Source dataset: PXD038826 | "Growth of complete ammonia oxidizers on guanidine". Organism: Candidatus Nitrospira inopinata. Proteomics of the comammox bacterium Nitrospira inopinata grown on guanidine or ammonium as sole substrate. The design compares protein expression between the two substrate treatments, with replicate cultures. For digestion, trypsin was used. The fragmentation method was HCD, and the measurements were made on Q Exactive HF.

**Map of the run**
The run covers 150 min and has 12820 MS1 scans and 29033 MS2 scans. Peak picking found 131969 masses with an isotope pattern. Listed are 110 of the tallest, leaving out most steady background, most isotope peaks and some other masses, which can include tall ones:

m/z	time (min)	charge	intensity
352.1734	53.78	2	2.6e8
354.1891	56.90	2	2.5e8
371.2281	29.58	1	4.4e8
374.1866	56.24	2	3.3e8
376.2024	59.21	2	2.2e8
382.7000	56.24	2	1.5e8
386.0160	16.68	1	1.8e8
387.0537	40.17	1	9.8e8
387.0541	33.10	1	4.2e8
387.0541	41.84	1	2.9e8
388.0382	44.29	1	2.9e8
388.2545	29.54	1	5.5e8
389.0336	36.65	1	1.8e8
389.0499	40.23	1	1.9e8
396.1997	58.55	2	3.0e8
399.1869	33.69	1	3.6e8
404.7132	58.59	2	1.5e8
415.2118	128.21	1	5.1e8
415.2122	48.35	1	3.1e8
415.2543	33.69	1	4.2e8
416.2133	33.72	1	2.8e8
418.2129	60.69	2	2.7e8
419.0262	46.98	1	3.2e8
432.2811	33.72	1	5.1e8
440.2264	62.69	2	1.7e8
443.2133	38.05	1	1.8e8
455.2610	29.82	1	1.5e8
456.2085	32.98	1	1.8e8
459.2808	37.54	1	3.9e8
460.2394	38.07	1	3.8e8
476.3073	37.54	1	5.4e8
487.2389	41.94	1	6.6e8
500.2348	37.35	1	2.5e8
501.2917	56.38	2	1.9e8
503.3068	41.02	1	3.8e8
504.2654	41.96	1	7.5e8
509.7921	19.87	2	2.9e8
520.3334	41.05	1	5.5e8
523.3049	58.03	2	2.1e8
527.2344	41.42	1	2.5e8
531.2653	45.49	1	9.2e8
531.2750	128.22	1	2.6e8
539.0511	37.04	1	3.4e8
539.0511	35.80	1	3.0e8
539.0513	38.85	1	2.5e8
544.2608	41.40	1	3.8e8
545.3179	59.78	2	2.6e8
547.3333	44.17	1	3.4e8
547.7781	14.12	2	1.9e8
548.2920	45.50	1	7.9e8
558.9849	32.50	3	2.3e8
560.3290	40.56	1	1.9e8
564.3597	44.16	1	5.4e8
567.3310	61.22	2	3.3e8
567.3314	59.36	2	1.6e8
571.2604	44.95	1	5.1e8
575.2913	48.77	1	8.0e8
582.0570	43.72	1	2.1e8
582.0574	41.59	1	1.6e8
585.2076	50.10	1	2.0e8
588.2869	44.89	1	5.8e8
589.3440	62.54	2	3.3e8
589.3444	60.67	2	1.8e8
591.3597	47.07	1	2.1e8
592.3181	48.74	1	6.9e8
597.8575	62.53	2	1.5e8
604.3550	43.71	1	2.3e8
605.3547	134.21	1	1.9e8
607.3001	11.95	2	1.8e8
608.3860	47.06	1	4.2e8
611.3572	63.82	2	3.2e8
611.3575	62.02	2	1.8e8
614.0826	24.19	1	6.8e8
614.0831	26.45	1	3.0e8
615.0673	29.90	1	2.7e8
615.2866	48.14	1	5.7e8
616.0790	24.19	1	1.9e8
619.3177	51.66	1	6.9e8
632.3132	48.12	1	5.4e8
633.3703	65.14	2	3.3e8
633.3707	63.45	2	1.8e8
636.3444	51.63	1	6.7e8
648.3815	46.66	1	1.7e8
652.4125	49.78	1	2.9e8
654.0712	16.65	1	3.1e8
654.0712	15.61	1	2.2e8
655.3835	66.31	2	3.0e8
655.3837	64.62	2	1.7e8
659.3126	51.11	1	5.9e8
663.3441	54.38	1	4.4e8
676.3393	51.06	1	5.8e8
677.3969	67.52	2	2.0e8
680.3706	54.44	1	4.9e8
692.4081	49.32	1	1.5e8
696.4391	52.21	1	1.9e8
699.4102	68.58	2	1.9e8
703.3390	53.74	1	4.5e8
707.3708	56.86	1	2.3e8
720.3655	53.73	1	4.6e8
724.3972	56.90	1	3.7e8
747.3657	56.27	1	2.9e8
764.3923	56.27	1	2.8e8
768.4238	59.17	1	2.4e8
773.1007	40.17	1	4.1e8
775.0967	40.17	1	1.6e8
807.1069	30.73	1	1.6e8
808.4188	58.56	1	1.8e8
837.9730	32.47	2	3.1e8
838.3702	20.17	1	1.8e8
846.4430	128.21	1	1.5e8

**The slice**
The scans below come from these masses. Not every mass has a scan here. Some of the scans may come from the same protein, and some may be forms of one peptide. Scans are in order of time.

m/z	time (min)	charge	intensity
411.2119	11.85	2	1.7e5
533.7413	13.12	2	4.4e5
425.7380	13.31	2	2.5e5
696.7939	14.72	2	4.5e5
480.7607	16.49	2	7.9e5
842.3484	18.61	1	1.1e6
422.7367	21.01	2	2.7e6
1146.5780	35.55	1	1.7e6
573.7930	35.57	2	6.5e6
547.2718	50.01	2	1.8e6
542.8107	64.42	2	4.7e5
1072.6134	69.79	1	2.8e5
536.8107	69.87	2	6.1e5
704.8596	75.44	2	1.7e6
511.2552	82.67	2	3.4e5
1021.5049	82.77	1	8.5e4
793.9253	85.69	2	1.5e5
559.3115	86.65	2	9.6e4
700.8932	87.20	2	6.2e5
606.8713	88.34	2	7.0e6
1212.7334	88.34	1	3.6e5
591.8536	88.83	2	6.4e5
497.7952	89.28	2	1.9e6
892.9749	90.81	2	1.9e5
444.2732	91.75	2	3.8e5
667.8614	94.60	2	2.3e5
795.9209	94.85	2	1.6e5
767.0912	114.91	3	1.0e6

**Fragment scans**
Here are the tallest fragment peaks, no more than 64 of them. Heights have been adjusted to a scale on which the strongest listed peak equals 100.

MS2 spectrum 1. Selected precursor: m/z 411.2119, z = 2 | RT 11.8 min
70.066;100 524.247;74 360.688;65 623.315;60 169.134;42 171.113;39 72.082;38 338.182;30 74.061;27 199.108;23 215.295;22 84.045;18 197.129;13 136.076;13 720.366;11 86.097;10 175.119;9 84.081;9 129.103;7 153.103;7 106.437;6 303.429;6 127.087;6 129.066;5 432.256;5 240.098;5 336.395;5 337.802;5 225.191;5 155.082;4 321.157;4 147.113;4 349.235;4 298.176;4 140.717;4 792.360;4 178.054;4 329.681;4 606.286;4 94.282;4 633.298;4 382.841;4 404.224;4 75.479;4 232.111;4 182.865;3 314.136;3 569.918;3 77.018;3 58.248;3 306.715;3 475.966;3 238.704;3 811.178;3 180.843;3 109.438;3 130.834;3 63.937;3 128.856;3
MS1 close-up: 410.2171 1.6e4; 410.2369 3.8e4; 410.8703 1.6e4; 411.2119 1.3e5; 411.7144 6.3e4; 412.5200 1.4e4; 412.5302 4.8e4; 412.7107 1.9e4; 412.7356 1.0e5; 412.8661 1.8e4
Best candidate: TPVGEYR (confidence 95%)
From: DNA gyrase subunit A (gyrA, A0A0S4KRK0, Candidatus Nitrospira)
Fragment ions: 70.066 (imm(P)); 524.247 (y(4)); 360.688 (y(6)^2+); 623.315 (y(5)); 169.134 (internal-PV-CO); 171.113 (a(2)); 72.082 (imm(V)); 338.182 (y(2)); 74.061 (a(1)); 199.108 (b(2)); 84.045 (imm(E-H2O)); 197.129 (internal-PV); 136.076 (imm(Y)); 720.366 (y(6)); 175.119 (y(1)); 321.157 (y(2)-NH3); 298.176 (b(3)); 606.286 (y(5)-NH3)

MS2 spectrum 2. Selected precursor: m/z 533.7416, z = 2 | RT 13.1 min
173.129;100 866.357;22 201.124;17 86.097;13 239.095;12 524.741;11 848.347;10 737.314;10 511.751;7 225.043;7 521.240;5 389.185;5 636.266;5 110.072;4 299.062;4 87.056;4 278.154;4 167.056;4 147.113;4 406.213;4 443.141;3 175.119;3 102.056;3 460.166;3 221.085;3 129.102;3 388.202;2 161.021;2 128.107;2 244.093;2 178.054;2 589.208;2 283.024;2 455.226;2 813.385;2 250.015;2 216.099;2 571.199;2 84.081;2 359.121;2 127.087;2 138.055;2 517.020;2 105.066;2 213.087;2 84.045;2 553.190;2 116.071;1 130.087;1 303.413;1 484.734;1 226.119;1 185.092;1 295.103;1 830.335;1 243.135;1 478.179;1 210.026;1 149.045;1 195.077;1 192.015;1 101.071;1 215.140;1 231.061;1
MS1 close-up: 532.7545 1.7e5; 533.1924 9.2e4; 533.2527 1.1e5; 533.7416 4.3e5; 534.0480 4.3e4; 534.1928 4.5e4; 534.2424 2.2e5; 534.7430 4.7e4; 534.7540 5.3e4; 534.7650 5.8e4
Best candidate: SIETDDQMK (confidence 99%)
From: DNA-directed RNA polymerase subunit beta (rpoB, A0A0S4KTQ2, Candidatus Nitrospira)
Fragment ions: 173.129 (a(2)); 866.357 (y(7)); 201.124 (b(2)); 86.097 (imm(L/I)); 848.347 (y(7)-H2O); 737.314 (y(6)); 521.240 (y(4)); 389.185 (y(3)-NH3); 636.266 (y(5)); 278.154 (y(2)); 147.113 (y(1)); 406.213 (y(3)); 102.056 (imm(E)); 460.166 (internal-TDDQ); 129.102 (y(1)-H2O); 388.202 (y(3)-H2O); 244.093 (internal-DQ); 216.099 (internal-DQ-CO); 84.081 (imm(K-NH3)); 359.121 (internal-DDQ); 84.045 (imm(E-H2O)); 130.087 (y(1)-NH3); 243.135 (internal-IE); 101.071 (imm(Q)); 215.140 (internal-IE-CO); 231.061 (internal-DD)

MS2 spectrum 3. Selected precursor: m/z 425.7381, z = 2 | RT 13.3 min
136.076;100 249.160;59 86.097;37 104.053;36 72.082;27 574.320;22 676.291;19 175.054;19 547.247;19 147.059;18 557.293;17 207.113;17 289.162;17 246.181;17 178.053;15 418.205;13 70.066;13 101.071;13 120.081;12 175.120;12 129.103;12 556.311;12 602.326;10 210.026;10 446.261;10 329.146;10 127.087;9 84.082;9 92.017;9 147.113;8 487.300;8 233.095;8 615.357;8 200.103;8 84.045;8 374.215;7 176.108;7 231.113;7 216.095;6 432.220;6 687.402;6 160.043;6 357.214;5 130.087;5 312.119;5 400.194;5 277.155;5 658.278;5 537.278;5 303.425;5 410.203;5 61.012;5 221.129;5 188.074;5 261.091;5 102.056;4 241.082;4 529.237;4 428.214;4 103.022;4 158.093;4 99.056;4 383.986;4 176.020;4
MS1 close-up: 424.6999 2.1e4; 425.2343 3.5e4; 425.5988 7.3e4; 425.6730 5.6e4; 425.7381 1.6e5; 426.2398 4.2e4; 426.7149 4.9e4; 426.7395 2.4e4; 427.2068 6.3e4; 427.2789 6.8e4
Best candidate: YIQAEVK (confidence 98%)
From: Putative Universal stress protein UspA (NITINOP_0537, A0A0S4KQA4, Candidatus Nitrospira)
Fragment ions: 136.076 (imm(Y)); 249.160 (a(2)); 86.097 (imm(L/I)); 72.082 (imm(V)); 574.320 (y(5)); 557.293 (y(5)-NH3); 246.181 (y(2)); 101.071 (imm(Q)); 129.103 (y(1)-H2O); 556.311 (y(5)-H2O); 446.261 (y(4)); 329.146 (internal-QAE); 84.082 (imm(K-NH3)); 147.113 (y(1)); 200.103 (internal-QA); 84.045 (imm(E-H2O)); 687.402 (y(6)); 357.214 (y(3)-H2O); 130.087 (y(1)-NH3); 277.155 (b(2)); 102.056 (imm(E)); 428.214 (internal-QAEV)

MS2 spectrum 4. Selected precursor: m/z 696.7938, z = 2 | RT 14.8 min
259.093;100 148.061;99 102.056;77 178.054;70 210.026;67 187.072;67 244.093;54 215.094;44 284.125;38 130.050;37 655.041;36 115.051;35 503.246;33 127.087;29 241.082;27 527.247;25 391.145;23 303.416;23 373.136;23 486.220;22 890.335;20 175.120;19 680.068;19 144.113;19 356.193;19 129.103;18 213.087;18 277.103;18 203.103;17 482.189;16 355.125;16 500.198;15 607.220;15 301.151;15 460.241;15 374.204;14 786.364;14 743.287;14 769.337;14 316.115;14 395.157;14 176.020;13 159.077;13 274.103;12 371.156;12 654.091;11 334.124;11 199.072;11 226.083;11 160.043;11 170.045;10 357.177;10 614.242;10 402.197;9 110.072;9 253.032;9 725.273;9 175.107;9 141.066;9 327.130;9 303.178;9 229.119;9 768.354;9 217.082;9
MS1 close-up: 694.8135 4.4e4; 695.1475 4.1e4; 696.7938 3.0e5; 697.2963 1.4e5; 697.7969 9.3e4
Best candidate: TTK[Carbamyl]EPDASEGGEE (confidence 90%)
From: CRISPR-associated protein Csb1 (csb, A0A0S4KVR9, Candidatus Nitrospira)
Fragment ions: 259.093 (y(2)-H2O); 148.061 (y(1)); 102.056 (imm(E)); 244.093 (internal-EGG); 284.125 (internal-PDA); 130.050 (y(1)-H2O); 503.246 (b(4)); 391.145 (y(4)); 373.136 (y(4)-H2O); 486.220 (b(4)-NH3); 890.335 (y(9)); 356.193 (b(3)-H2O); 277.103 (y(2)); 203.103 (b(2)); 500.198 (internal-PDASE); 607.220 (y(6)); 374.204 (b(3)); 786.364 (b(7)); 769.337 (b(7)-NH3); 316.115 (y(3)-H2O); 274.103 (internal-DAS); 371.156 (internal-PDAS); 334.124 (y(3)); 226.083 (internal-EGG-H2O); 357.177 (b(3)-NH3); 402.197 (internal-TK[Carbamyl]E); 175.107 (a(2)); 768.354 (b(7)-H2O)

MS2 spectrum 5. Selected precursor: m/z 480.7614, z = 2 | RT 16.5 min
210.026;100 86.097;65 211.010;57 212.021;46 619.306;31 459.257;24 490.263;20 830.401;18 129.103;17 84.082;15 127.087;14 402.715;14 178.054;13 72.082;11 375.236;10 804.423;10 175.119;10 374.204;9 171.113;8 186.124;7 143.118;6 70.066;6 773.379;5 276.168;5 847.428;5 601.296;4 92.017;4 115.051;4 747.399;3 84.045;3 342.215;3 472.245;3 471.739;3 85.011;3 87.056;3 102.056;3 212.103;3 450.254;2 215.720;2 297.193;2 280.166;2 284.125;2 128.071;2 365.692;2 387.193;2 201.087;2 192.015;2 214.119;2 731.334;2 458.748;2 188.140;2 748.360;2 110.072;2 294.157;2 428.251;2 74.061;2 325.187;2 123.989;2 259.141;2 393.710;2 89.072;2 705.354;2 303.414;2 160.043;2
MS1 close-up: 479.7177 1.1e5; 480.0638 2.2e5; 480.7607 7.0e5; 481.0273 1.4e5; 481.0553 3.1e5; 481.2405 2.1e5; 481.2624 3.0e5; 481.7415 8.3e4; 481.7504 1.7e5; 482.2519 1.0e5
Best candidate: [Carbamyl]-LGKEDVTR (confidence 85%)
From: DNA-directed RNA polymerase subunit beta (rpoB, A0A0S4KTQ2, Candidatus Nitrospira)
Fragment ions: 86.097 (imm(L/I)); 619.306 (y(5)); 490.263 (y(4)); 129.103 (a(1)); 84.082 (imm(K-NH3)); 402.715 (y(7)^2+); 72.082 (imm(V)); 375.236 (y(3)); 804.423 (y(7)); 175.119 (y(1)); 374.204 (y(6)^2+); 186.124 (a(2)); 276.168 (y(2)); 601.296 (y(5)-H2O); 747.399 (y(6)); 84.045 (imm(E-H2O)); 342.215 (b(3)); 472.245 (parent-NH3^2+); 102.056 (imm(E)); 365.692 (y(6)-NH3^2+); 214.119 (b(2)); 74.061 (imm(T)); 325.187 (b(3)-NH3); 259.141 (y(2)-NH3)

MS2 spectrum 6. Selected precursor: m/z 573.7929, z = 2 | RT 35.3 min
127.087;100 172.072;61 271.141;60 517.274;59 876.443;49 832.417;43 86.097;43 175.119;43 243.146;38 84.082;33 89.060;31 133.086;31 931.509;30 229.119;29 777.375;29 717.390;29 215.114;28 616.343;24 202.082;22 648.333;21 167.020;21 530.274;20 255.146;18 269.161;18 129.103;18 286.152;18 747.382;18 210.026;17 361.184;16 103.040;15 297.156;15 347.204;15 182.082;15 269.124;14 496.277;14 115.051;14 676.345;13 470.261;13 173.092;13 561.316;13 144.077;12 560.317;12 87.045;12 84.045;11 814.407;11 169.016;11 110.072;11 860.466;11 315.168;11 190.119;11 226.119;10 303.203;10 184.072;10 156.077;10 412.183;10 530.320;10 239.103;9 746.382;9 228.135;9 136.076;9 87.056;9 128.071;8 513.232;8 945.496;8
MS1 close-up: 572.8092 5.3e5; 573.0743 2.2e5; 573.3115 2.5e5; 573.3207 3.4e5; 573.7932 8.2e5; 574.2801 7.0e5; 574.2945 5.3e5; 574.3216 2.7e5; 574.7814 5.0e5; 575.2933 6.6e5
Best candidate: [Carbamyl]-AGVVESVDATR (confidence 85%)
From: DNA-directed RNA polymerase subunit beta (rpoB, A0A0S4KTQ2, Candidatus Nitrospira)
Fragment ions: 172.072 (b(2)); 271.141 (b(3)); 876.443 (y(8)); 175.119 (y(1)); 243.146 (a(3)); 777.375 (y(7)); 648.333 (y(6)); 347.204 (y(3)); 115.051 (b(1)); 144.077 (a(2)); 84.045 (imm(E-H2O)); 87.056 (a(1))

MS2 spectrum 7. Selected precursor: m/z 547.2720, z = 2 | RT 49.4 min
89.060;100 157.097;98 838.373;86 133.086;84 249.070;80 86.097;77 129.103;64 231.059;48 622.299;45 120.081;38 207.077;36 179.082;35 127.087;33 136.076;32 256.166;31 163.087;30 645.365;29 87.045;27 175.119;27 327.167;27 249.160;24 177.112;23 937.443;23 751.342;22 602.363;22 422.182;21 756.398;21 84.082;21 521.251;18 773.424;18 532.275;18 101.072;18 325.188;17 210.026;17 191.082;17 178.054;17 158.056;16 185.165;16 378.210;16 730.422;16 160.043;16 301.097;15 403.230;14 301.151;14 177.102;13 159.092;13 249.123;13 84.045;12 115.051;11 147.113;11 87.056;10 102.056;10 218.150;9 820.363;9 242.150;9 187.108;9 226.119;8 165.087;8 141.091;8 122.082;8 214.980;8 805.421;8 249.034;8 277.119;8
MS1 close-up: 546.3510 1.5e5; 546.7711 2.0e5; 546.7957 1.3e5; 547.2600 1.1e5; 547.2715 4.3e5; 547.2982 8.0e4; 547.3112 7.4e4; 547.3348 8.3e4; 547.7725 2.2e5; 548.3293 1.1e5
Best candidate: [Carbamyl]-LVSETVSC[Carbamidomethyl]R (confidence 85%)
From: DNA-directed RNA polymerase subunit beta (rpoB, A0A0S4KTQ2, Candidatus Nitrospira)
Fragment ions: 157.097 (b(1)); 838.373 (y(7)); 86.097 (imm(L/I)); 129.103 (a(1)); 622.299 (y(5)); 256.166 (b(2)); 175.119 (y(1)); 937.443 (y(8)); 751.342 (y(6)); 422.182 (y(3)); 521.251 (y(4)); 325.188 (b(3)-H2O); 84.045 (imm(E-H2O)); 102.056 (imm(E)); 820.363 (y(7)-H2O)

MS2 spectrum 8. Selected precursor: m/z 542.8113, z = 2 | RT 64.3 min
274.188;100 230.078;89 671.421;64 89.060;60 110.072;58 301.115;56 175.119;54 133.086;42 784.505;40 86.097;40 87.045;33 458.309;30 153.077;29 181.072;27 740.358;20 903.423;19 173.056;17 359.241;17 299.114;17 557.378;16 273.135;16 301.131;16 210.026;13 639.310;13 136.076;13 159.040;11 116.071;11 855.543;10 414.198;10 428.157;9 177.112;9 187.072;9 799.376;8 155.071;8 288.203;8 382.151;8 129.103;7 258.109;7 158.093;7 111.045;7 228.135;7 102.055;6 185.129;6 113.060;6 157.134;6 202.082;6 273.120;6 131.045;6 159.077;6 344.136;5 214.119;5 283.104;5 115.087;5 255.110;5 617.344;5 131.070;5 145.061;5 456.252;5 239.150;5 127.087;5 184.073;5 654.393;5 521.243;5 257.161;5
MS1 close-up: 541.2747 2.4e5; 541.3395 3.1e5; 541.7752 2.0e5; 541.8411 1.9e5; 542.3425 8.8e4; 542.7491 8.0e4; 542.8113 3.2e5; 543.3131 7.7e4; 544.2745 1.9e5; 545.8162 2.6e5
Best candidate: [Carbamyl]-DAALNVVAIR (confidence 85%)
From: CRISPR-associated protein Csb1 (csb, A0A0S4KVR9, Candidatus Nitrospira)
Fragment ions: 230.078 (b(2)); 671.421 (y(6)); 301.115 (b(3)); 175.119 (y(1)); 784.505 (y(7)); 86.097 (imm(L/I)); 458.309 (y(4)); 359.241 (y(3)); 557.378 (y(5)); 159.040 (b(1)); 855.543 (y(8)); 414.198 (b(4)); 288.203 (y(2)); 158.093 (y(1)-NH3); 228.135 (internal-LN); 185.129 (internal-AL); 157.134 (internal-AL-CO); 202.082 (a(2)); 273.120 (a(3)); 131.045 (a(1)); 214.119 (internal-NV); 283.104 (b(3)-H2O); 654.393 (y(6)-NH3)

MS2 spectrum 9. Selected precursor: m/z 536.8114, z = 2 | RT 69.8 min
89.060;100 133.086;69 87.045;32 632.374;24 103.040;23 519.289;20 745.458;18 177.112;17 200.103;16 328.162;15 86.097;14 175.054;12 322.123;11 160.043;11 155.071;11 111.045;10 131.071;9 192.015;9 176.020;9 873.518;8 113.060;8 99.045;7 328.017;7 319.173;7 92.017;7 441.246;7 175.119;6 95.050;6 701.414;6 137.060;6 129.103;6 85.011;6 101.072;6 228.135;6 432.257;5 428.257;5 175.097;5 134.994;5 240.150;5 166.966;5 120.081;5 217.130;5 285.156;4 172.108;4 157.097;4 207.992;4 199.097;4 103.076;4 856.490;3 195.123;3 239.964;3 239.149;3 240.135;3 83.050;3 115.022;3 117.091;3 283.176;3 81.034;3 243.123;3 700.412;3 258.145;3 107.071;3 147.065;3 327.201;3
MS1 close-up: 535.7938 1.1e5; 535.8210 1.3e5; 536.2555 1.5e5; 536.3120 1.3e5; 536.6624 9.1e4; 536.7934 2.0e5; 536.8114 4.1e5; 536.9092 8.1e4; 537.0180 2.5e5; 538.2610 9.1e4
Best candidate: [Carbamyl]-GVQLLSIGSR (confidence 85%)
From: Putative Universal stress protein UspA (NITINOP_0537, A0A0S4KQA4, Candidatus Nitrospira)
Fragment ions: 632.374 (y(6)); 519.289 (y(5)); 745.458 (y(7)); 200.103 (b(2)); 328.162 (b(3)); 86.097 (imm(L/I)); 873.518 (y(8)); 319.173 (y(3)); 441.246 (b(4)); 175.119 (y(1)); 101.072 (imm(Q)); 432.257 (y(4)); 428.257 (y(8)-H2O^2+); 172.108 (a(2)); 856.490 (y(8)-NH3); 240.135 (internal-SIG-H2O); 258.145 (internal-SIG)

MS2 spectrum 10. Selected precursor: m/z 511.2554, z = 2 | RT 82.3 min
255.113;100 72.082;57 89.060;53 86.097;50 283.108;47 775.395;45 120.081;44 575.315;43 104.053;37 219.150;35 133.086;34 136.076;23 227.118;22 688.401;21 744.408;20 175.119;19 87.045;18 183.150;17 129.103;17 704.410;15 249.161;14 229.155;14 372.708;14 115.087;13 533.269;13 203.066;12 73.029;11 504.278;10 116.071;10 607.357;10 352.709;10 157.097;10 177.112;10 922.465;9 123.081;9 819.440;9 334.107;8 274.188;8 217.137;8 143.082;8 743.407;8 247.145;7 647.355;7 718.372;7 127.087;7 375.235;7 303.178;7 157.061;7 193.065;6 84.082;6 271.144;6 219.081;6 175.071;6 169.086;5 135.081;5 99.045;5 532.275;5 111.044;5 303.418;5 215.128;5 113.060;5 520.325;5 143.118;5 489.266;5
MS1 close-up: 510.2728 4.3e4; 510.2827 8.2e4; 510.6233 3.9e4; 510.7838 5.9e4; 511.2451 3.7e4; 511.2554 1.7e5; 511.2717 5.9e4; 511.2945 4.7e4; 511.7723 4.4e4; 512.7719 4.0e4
Best candidate: SDMLAESIR (confidence 99%)
From: YCII-related domain-containing protein (NITINOP_1531, A0A0S4KTL1, Candidatus Nitrospira)
Fragment ions: 86.097 (imm(L/I)); 575.315 (y(5)); 104.053 (imm(M)); 688.401 (y(6)); 175.119 (y(1)); 203.066 (b(2)); 504.278 (y(4)); 819.440 (y(7)); 334.107 (b(3)); 375.235 (y(3)); 175.071 (a(2))

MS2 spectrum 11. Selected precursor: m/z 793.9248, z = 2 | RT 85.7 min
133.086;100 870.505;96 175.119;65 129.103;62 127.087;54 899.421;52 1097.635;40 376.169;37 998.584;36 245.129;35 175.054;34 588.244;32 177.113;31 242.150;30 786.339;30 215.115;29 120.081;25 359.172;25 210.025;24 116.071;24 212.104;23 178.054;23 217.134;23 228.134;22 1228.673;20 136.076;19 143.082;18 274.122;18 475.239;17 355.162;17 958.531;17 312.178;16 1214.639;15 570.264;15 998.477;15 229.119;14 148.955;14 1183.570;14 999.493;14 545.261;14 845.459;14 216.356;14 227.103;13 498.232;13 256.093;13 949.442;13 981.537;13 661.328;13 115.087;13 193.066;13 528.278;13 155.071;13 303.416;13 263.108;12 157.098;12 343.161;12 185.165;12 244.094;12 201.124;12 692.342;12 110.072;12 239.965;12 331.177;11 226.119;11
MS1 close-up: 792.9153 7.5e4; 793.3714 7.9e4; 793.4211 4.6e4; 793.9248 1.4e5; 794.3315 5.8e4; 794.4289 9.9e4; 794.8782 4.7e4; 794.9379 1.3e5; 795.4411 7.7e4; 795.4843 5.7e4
Best candidate: [Carbamyl]-APFMVQPVIVGTER (confidence 35%)
From: Putative Universal stress protein UspA (NITINOP_0537, A0A0S4KQA4, Candidatus Nitrospira), if the peptide is right
Fragment ions: 870.505 (y(8)); 175.119 (y(1)); 1097.635 (y(10)); 376.169 (internal-PFM); 120.081 (imm(F)); 359.172 (b(3)); 212.104 (b(2)); 1228.673 (y(11)); 475.239 (internal-PFMV); 981.537 (y(9)-NH3); 331.177 (a(3))

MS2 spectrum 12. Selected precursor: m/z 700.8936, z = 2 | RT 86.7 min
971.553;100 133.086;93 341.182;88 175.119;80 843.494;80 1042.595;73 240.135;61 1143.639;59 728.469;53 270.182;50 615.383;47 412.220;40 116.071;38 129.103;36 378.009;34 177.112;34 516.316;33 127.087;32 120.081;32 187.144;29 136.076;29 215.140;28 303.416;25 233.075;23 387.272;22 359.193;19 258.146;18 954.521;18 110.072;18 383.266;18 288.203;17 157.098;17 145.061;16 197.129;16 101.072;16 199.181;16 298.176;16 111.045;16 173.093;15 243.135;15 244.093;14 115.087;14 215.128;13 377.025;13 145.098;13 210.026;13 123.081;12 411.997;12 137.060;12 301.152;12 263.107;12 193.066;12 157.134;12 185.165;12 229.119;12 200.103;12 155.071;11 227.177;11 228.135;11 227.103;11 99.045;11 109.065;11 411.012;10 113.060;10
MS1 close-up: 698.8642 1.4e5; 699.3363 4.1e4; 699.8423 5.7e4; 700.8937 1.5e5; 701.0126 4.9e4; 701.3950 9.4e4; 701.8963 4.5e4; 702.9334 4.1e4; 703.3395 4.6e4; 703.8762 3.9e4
Best candidate: [Carbamyl]-TLTAQDIVEVIR (confidence 90%)
From: DNA-directed RNA polymerase subunit beta (rpoB, A0A0S4KTQ2, Candidatus Nitrospira)
Fragment ions: 971.553 (y(8)); 341.182 (b(3)-H2O); 175.119 (y(1)); 843.494 (y(7)); 1042.595 (y(9)); 240.135 (b(2)-H2O); 1143.639 (y(10)); 728.469 (y(6)); 615.383 (y(5)); 412.220 (b(4)-H2O); 516.316 (y(4)); 187.144 (internal-LT-CO); 215.140 (internal-LT); 387.272 (y(3)); 359.193 (b(3)); 258.146 (b(2)); 954.521 (y(8)-NH3); 288.203 (y(2)); 145.061 (b(1)); 197.129 (internal-LT-H2O); 101.072 (imm(Q)); 173.093 (internal-TA); 244.093 (internal-QD); 145.098 (internal-TA-CO); 301.152 (internal-TAQ); 229.119 (internal-DI); 200.103 (internal-AQ)

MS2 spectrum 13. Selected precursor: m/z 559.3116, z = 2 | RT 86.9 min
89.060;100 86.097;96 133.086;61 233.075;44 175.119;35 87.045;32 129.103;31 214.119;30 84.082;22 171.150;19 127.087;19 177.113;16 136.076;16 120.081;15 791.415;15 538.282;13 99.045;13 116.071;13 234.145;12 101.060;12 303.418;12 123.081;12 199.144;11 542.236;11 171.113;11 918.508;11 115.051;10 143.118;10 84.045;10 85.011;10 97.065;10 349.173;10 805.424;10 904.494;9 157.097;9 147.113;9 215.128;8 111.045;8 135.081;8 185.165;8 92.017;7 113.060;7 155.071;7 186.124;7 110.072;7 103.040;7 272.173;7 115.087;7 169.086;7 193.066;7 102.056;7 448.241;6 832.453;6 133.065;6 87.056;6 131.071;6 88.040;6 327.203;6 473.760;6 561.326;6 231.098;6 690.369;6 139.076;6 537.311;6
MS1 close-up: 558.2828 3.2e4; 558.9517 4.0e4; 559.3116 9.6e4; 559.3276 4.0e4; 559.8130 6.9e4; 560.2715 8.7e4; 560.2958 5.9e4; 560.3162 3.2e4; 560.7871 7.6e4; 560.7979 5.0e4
Best candidate: [Carbamyl]-AVLTELVDSK (confidence 85%)
From: DNA-directed RNA polymerase subunit beta (rpoB, A0A0S4KTQ2, Candidatus Nitrospira)
Fragment ions: 86.097 (imm(L/I)); 129.103 (y(1)-H2O); 214.119 (b(2)); 84.082 (imm(K-NH3)); 791.415 (y(7)); 234.145 (y(2)); 115.051 (b(1)); 84.045 (imm(E-H2O)); 349.173 (y(3)); 904.494 (y(8)); 147.113 (y(1)); 186.124 (a(2)); 102.056 (imm(E)); 448.241 (y(4)); 87.056 (a(1)); 88.040 (imm(D)); 327.203 (b(3)); 561.326 (y(5)); 690.369 (y(6))

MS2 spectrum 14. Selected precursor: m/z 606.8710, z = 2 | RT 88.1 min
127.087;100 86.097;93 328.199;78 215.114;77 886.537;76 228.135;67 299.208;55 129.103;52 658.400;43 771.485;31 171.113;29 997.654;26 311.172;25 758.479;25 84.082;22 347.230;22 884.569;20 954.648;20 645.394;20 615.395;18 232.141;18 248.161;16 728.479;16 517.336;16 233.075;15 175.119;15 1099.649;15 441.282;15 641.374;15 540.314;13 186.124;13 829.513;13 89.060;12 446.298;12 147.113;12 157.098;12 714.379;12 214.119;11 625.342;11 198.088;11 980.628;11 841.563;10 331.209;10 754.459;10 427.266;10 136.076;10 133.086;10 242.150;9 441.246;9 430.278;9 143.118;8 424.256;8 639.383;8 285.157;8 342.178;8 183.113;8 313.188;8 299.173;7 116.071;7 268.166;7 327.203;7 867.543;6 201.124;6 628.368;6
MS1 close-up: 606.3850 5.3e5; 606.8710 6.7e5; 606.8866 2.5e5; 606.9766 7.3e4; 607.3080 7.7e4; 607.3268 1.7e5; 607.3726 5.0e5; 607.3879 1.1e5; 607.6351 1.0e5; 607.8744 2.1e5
Best candidate: LGGVGAIQAVVTK (confidence 99%)
From: Group 1 truncated hemoglobin (NITINOP_3147, A0A0S4KUQ2, Candidatus Nitrospira)
Fragment ions: 86.097 (imm(L/I)); 886.537 (y(9)); 228.135 (b(3)); 299.208 (a(4)); 129.103 (y(1)-H2O); 171.113 (b(2)); 758.479 (y(7)); 84.082 (imm(K-NH3)); 347.230 (y(3)); 645.394 (y(6)); 248.161 (y(2)); 517.336 (y(5)); 1099.649 (y(12)); 829.513 (y(8)); 446.298 (y(4)); 147.113 (y(1)); 214.119 (internal-GGV); 242.150 (internal-GAI); 143.118 (a(2)); 285.157 (internal-GVGA); 313.188 (internal-AIQ); 299.173 (internal-QAV); 327.203 (b(4)); 628.368 (y(6)-NH3)

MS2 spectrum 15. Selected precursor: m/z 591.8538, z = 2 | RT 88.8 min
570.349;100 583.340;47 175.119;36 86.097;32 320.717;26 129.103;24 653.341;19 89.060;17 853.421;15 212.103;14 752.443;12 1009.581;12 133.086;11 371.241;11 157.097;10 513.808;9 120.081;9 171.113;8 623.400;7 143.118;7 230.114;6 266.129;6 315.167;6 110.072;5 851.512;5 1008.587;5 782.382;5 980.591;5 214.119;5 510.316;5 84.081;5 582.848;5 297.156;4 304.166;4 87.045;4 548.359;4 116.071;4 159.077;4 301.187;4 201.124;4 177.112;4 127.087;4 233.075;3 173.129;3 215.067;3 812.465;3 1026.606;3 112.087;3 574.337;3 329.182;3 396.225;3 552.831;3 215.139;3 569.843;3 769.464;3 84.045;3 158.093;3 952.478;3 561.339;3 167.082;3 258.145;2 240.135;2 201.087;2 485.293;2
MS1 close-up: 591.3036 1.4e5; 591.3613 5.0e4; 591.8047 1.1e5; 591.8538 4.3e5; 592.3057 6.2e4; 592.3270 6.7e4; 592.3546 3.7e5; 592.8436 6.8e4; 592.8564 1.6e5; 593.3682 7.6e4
Best candidate: [Carbamyl]-IGTVEIRPVR (confidence 85%)
From: YCII-related domain-containing protein (NITINOP_1531, A0A0S4KTL1, Candidatus Nitrospira)
Fragment ions: 583.340 (parent-NH3^2+); 175.119 (y(1)); 86.097 (imm(L/I)); 320.717 (y(5)^2+); 129.103 (a(1)); 752.443 (y(6)-NH3); 1009.581 (y(9)-NH3); 371.241 (y(3)); 157.097 (b(1)); 513.808 (y(9)^2+); 623.400 (y(5)-NH3); 315.167 (b(3)); 851.512 (y(7)-NH3); 1008.587 (b(9)); 980.591 (a(9)); 214.119 (b(2)); 510.316 (y(4)-NH3); 582.848 (parent-H2O^2+); 297.156 (b(3)-H2O); 159.077 (internal-GT); 201.124 (internal-TV); 173.129 (internal-TV-CO); 812.465 (b(7)); 1026.606 (y(9)); 112.087 (imm(R-NH3)); 396.225 (b(4)-H2O); 769.464 (y(6)); 84.045 (imm(E-H2O)); 158.093 (y(1)-NH3); 258.145 (internal-GTV); 240.135 (internal-GTV-H2O); 485.293 (y(8)^2+)

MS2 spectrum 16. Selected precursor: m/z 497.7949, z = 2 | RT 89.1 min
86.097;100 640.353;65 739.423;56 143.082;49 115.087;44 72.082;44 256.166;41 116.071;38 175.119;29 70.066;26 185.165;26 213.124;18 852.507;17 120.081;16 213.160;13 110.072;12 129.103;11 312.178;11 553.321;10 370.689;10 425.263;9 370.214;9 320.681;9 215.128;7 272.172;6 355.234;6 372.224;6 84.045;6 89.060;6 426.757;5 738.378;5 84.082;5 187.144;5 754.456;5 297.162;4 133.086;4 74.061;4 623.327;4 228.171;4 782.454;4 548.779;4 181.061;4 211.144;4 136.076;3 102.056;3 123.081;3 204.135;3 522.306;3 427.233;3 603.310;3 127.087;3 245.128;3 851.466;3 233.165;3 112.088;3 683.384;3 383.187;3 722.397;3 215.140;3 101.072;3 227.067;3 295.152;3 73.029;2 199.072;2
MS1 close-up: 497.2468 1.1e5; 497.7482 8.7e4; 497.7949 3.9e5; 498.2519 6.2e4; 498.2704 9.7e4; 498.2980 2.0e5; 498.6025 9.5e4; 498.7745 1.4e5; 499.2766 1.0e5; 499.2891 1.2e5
Best candidate: [Carbamyl]-VIVSQLHR (confidence 85%)
From: DNA-directed RNA polymerase subunit beta (rpoB, A0A0S4KTQ2, Candidatus Nitrospira)
Fragment ions: 86.097 (imm(L/I)); 640.353 (y(5)); 739.423 (y(6)); 143.082 (b(1)); 115.087 (a(1)); 72.082 (imm(V)); 256.166 (b(2)); 175.119 (y(1)); 185.165 (internal-IV-CO); 852.507 (y(7)); 213.160 (internal-IV); 110.072 (imm(H)); 312.178 (y(2)); 553.321 (y(4)); 425.263 (y(3)); 370.214 (y(6)^2+); 320.681 (y(5)^2+); 355.234 (b(3)); 84.045 (imm(Q-NH3)); 426.757 (y(7)^2+); 623.327 (y(5)-NH3); 228.171 (a(2)); 112.088 (imm(R-NH3)); 722.397 (y(6)-NH3); 101.072 (imm(Q)); 295.152 (y(2)-NH3)

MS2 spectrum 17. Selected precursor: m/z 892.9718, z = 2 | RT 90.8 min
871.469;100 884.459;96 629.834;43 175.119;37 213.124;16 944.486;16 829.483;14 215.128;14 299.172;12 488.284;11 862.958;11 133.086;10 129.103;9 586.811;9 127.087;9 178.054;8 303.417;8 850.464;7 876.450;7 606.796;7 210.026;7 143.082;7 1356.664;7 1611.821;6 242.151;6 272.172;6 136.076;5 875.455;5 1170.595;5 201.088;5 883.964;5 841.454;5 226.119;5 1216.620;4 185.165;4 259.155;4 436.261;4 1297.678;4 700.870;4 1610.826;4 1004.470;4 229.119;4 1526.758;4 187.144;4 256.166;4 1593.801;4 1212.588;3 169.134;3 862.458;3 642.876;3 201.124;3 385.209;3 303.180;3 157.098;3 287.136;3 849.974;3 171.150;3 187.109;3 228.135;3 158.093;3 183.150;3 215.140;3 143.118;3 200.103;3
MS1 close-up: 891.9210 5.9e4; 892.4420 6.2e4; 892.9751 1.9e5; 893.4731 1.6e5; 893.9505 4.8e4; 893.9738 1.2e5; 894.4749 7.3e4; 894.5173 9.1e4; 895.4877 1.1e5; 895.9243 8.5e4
Best candidate: [Carbamyl]-VVGIDASRPMVELAER (confidence 40%)
From: Methyltransferase domain-containing protein (NITINOP_0048, A0A0S4KKS3, Candidatus Nitrospira), if the peptide is right
Fragment ions: 884.459 (parent-NH3^2+); 629.834 (y(11)^2+); 175.119 (y(1)); 944.486 (y(8)); 299.172 (b(3)); 488.284 (y(4)); 129.103 (internal-VG-CO); 143.082 (b(1)); 1356.664 (y(12)-NH3); 1611.821 (b(15) 13C); 242.151 (b(2)); 1170.595 (y(10)-NH3); 201.088 (internal-AE); 883.964 (parent-H2O^2+); 841.454 (b(8)); 1610.826 (b(15)); 229.119 (internal-ID); 1526.758 (y(14)-NH3); 1593.801 (b(15)-NH3); 201.124 (internal-ID-CO); 385.209 (internal-VGID); 157.098 (internal-VG); 287.136 (y(2)-NH3); 158.093 (y(1)-NH3)

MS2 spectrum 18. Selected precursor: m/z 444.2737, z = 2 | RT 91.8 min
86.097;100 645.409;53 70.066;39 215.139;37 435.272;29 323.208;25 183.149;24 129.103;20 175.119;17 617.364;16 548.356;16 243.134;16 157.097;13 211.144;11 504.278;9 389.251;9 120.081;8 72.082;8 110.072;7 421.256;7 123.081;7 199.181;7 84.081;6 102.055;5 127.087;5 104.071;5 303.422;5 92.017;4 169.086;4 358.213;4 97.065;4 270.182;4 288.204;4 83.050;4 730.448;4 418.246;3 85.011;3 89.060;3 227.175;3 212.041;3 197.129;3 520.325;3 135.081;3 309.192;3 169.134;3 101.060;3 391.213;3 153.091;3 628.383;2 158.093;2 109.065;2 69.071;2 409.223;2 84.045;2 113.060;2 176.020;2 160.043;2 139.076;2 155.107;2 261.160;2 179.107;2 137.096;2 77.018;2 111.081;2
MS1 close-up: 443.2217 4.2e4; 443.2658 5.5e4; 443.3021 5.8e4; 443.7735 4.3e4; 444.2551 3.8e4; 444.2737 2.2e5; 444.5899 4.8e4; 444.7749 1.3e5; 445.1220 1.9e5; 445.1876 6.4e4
Best candidate: IEPIFLR (confidence 98%)
From: CRISPR-associated protein Csb1 (csb, A0A0S4KVR9, Candidatus Nitrospira)
Fragment ions: 86.097 (imm(L/I)); 645.409 (y(5)); 70.066 (imm(P)); 215.139 (a(2)); 435.272 (y(3)); 323.208 (y(5)^2+); 183.149 (internal-PI-CO); 175.119 (y(1)); 548.356 (y(4)); 243.134 (b(2)); 211.144 (internal-PI); 120.081 (imm(F)); 102.055 (imm(E)); 358.213 (internal-PIF); 288.204 (y(2)); 418.246 (y(3)-NH3); 628.383 (y(5)-NH3); 158.093 (y(1)-NH3); 84.045 (imm(E-H2O)); 261.160 (internal-IF)

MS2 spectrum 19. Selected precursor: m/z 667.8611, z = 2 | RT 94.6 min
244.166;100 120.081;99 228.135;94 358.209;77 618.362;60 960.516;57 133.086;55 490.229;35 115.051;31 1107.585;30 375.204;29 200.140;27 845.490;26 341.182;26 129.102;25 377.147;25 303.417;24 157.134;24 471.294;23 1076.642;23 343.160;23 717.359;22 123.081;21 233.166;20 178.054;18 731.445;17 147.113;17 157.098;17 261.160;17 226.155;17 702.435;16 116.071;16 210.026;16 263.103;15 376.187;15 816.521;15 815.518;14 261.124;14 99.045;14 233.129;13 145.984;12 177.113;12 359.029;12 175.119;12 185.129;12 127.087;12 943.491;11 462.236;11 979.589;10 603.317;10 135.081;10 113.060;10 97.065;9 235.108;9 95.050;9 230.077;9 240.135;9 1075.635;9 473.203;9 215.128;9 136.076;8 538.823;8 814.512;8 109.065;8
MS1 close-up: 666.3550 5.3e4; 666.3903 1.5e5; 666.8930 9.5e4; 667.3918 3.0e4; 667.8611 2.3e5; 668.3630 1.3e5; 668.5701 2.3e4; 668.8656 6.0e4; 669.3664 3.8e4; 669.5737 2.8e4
Best candidate: [Carbamyl]-ALFDNLFLNPK (confidence 90%)
From: DNA-directed RNA polymerase subunit beta (rpoB, A0A0S4KTQ2, Candidatus Nitrospira)
Fragment ions: 244.166 (y(2)); 120.081 (imm(F)); 228.135 (b(2)); 358.209 (y(3)); 618.362 (y(5)); 960.516 (y(8)); 490.229 (b(4)); 115.051 (b(1)); 1107.585 (y(9)); 375.204 (b(3)); 200.140 (a(2)); 845.490 (y(7)); 341.182 (y(3)-NH3); 129.102 (y(1)-H2O); 377.147 (internal-FDN); 471.294 (y(4)); 343.160 (internal-DNL); 717.359 (b(6)); 233.166 (internal-LF-CO); 731.445 (y(6)); 147.113 (y(1)); 261.160 (internal-LF); 226.155 (y(2)-H2O); 263.103 (internal-FD); 376.187 (internal-LFD); 943.491 (y(8)-NH3); 462.236 (a(4)); 235.108 (internal-FD-CO); 230.077 (internal-DN)

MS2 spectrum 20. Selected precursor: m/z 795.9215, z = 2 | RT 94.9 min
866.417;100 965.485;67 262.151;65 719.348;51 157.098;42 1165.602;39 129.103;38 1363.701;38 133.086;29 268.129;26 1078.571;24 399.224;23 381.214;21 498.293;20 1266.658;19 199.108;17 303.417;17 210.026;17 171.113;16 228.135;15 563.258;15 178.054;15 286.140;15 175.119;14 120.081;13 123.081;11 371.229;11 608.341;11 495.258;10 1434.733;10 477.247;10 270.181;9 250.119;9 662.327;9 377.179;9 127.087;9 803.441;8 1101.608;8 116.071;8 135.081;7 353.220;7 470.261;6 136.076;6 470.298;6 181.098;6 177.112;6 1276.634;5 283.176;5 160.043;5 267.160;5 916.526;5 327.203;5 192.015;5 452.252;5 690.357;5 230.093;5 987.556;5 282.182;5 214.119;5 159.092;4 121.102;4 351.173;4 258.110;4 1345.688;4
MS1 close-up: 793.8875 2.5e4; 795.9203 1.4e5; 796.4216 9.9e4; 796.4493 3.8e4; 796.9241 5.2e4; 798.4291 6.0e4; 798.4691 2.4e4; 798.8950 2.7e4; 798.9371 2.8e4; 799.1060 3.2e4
Best candidate: [Carbamyl]-IAPTSLVFGVWDSR (confidence 90%)
From: CRISPR-associated protein Csb1 (csb, A0A0S4KVR9, Candidatus Nitrospira)
Fragment ions: 866.417 (y(7)); 965.485 (y(8)); 262.151 (y(2)); 719.348 (y(6)); 157.098 (b(1)); 1165.602 (y(10)); 129.103 (a(1)); 1363.701 (y(12)); 268.129 (internal-PTS-H2O); 1078.571 (y(9)); 399.224 (internal-PTSL); 498.293 (internal-PTSLV); 1266.658 (y(11)); 199.108 (internal-PT); 171.113 (internal-PT-CO); 228.135 (b(2)); 563.258 (y(4)); 286.140 (internal-PTS); 175.119 (y(1)); 120.081 (imm(F)); 608.341 (b(6)-H2O); 495.258 (b(5)-H2O); 1434.733 (y(13)); 662.327 (y(5)); 377.179 (y(3)); 181.098 (internal-PT-H2O); 159.092 (imm(W)); 1345.688 (y(12)-H2O)

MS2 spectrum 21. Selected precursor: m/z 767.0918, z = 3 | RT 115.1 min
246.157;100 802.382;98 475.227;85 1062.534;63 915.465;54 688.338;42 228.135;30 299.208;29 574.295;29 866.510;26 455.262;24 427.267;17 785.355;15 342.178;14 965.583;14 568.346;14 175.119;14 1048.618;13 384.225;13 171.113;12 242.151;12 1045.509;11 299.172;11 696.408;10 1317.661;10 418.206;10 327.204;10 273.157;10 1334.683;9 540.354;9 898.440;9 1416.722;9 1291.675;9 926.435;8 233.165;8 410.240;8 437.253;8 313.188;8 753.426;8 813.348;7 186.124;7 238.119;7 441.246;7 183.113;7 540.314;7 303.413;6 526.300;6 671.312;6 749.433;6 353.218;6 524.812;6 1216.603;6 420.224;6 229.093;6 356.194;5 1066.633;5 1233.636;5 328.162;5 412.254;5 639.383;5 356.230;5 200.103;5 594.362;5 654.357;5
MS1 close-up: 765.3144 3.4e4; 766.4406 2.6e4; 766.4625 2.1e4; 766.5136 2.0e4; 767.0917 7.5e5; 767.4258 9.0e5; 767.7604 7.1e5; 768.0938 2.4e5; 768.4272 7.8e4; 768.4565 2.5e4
Best candidate: no peptide assigned

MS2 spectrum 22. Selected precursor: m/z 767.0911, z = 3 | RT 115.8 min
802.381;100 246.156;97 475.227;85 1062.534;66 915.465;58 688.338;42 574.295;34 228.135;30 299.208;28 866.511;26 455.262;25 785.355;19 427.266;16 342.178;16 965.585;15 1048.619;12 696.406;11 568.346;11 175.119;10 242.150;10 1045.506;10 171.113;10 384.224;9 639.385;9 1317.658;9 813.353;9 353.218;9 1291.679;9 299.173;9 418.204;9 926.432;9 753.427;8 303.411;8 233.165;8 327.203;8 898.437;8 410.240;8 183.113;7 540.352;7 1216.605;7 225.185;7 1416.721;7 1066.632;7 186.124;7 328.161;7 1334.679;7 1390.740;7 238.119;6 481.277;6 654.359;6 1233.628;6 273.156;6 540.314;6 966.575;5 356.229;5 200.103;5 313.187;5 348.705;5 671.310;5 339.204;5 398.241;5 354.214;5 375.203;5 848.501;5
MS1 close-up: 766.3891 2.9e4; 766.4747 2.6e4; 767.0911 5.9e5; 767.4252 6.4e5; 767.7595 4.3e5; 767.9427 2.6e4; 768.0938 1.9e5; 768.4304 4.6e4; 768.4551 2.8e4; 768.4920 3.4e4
Compared with scan 14, the neutral mass is about 1086.52 Da heavier. Recurring here: that scan's b(2), b(3) and b(4). Moved by the same mass: that scan's y(1) to 1233.628 (y(11) here), y(2) to 1334.679 (y(12) here).
Best candidate: LGGVGAIQAVVTK[Carbamyl]FINNVGGDAR (confidence 90%)
From: Group 1 truncated hemoglobin (NITINOP_3147, A0A0S4KUQ2, Candidatus Nitrospira)
Fragment ions: 802.381 (y(8)); 246.156 (y(2)); 475.227 (y(5)); 1062.534 (y(10)); 915.465 (y(9)); 688.338 (y(7)); 574.295 (y(6)); 228.135 (b(3)); 299.208 (a(4)); 866.511 (b(10)); 455.262 (b(6)); 785.355 (y(8)-NH3); 427.266 (a(6)); 342.178 (internal-INN); 965.585 (b(11)); 1048.619 (b(12)-H2O); 696.406 (b(8)); 568.346 (b(7)); 175.119 (y(1)); 242.150 (internal-IQ); 1045.506 (y(10)-NH3); 171.113 (b(2)); 384.224 (b(5)); 1317.658 (y(12)-NH3); 299.173 (internal-QAV); 418.204 (y(4)); 327.203 (b(4)); 898.437 (y(9)-NH3); 540.352 (a(7)); 1216.605 (y(11)-NH3); 1416.721 (y(13)-NH3); 1066.632 (b(12)); 328.161 (internal-NNV); 1334.679 (y(12)); 238.119 (y(5)^2+); 1233.628 (y(11)); 273.156 (internal-TK[Carbamyl]); 356.229 (a(5)); 200.103 (internal-QA); 313.187 (internal-AIQ); 671.310 (y(7)-NH3); 398.241 (internal-QAVV); 375.203 (internal-FIN); 848.501 (b(10)-H2O)

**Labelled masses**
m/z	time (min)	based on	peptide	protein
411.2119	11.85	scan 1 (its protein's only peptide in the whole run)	TPVGEYR	gyrA (rests on one peptide)
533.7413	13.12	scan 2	SIETDDQMK	rpoB
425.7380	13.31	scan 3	YIQAEVK	Putative Universal stress protein UspA (A0A0S4KQA4)
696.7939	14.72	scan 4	TTK[Carbamyl]EPDASEGGEE	csb
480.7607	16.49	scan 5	[Carbamyl]-LGKEDVTR	rpoB
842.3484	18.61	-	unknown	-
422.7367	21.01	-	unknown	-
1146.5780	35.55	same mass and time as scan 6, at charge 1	[Carbamyl]-AGVVESVDATR	rpoB
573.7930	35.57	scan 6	[Carbamyl]-AGVVESVDATR	rpoB
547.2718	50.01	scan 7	[Carbamyl]-LVSETVSC[Carbamidomethyl]R	rpoB
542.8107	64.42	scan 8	[Carbamyl]-DAALNVVAIR	csb
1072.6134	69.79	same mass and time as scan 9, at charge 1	[Carbamyl]-GVQLLSIGSR	Putative Universal stress protein UspA (A0A0S4KQA4)
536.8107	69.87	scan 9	[Carbamyl]-GVQLLSIGSR	Putative Universal stress protein UspA (A0A0S4KQA4)
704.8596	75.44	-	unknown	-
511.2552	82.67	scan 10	SDMLAESIR	YCII-related domain-containing protein (A0A0S4KTL1)
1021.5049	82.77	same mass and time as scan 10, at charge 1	SDMLAESIR	YCII-related domain-containing protein (A0A0S4KTL1)
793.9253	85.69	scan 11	[Carbamyl]-APFMVQPVIVGTER (only a guess)	Putative Universal stress protein UspA (A0A0S4KQA4), if the peptide is right
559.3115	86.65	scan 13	[Carbamyl]-AVLTELVDSK	rpoB
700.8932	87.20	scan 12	[Carbamyl]-TLTAQDIVEVIR	rpoB
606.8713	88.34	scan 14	LGGVGAIQAVVTK	Group 1 truncated hemoglobin (A0A0S4KUQ2)
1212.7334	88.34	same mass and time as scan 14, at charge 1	LGGVGAIQAVVTK	Group 1 truncated hemoglobin (A0A0S4KUQ2)
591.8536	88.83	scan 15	[Carbamyl]-IGTVEIRPVR	YCII-related domain-containing protein (A0A0S4KTL1)
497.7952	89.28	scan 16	[Carbamyl]-VIVSQLHR	rpoB
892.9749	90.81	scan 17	[Carbamyl]-VVGIDASRPMVELAER (only a guess)	Methyltransferase domain-containing protein (A0A0S4KKS3), if the peptide is right
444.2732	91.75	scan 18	IEPIFLR	csb
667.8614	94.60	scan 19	[Carbamyl]-ALFDNLFLNPK	rpoB
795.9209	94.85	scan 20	[Carbamyl]-IAPTSLVFGVWDSR	csb
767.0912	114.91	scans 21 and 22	LGGVGAIQAVVTK[Carbamyl]FINNVGGDAR	Group 1 truncated hemoglobin (A0A0S4KUQ2)

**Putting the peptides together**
- Scans 2, 5, 6, 7, 12, 13, 16 and 19: 8 peptides of DNA-directed RNA polymerase subunit beta (rpoB, A0A0S4KTQ2, Candidatus Nitrospira). These scans cover residues 150-157, 304-313, 390-400, 426-437, 636-644, 728-738, 853-860 and 955-963 of its 1318 residues.
- Scans 3 and 9: 2 peptides of Putative Universal stress protein UspA (NITINOP_0537, A0A0S4KQA4, Candidatus Nitrospira). These scans cover residues 58-64 and 108-117 of its 285 residues. Scan 11 may belong here too.
- Scans 4, 8, 18 and 20: 4 peptides of CRISPR-associated protein Csb1 (csb, A0A0S4KVR9, Candidatus Nitrospira). These scans cover residues 73-79, 144-157, 232-241 and 375-387 of its 387 residues.
- Scans 10 and 15: 2 peptides of YCII-related domain-containing protein (NITINOP_1531, A0A0S4KTL1, Candidatus Nitrospira). These scans cover residues 23-31 and 104-113 of its 121 residues.
- Scans 14 and 22: 2 peptides of Group 1 truncated hemoglobin (NITINOP_3147, A0A0S4KUQ2, Candidatus Nitrospira). These scans cover residues 36-58 of its 147 residues.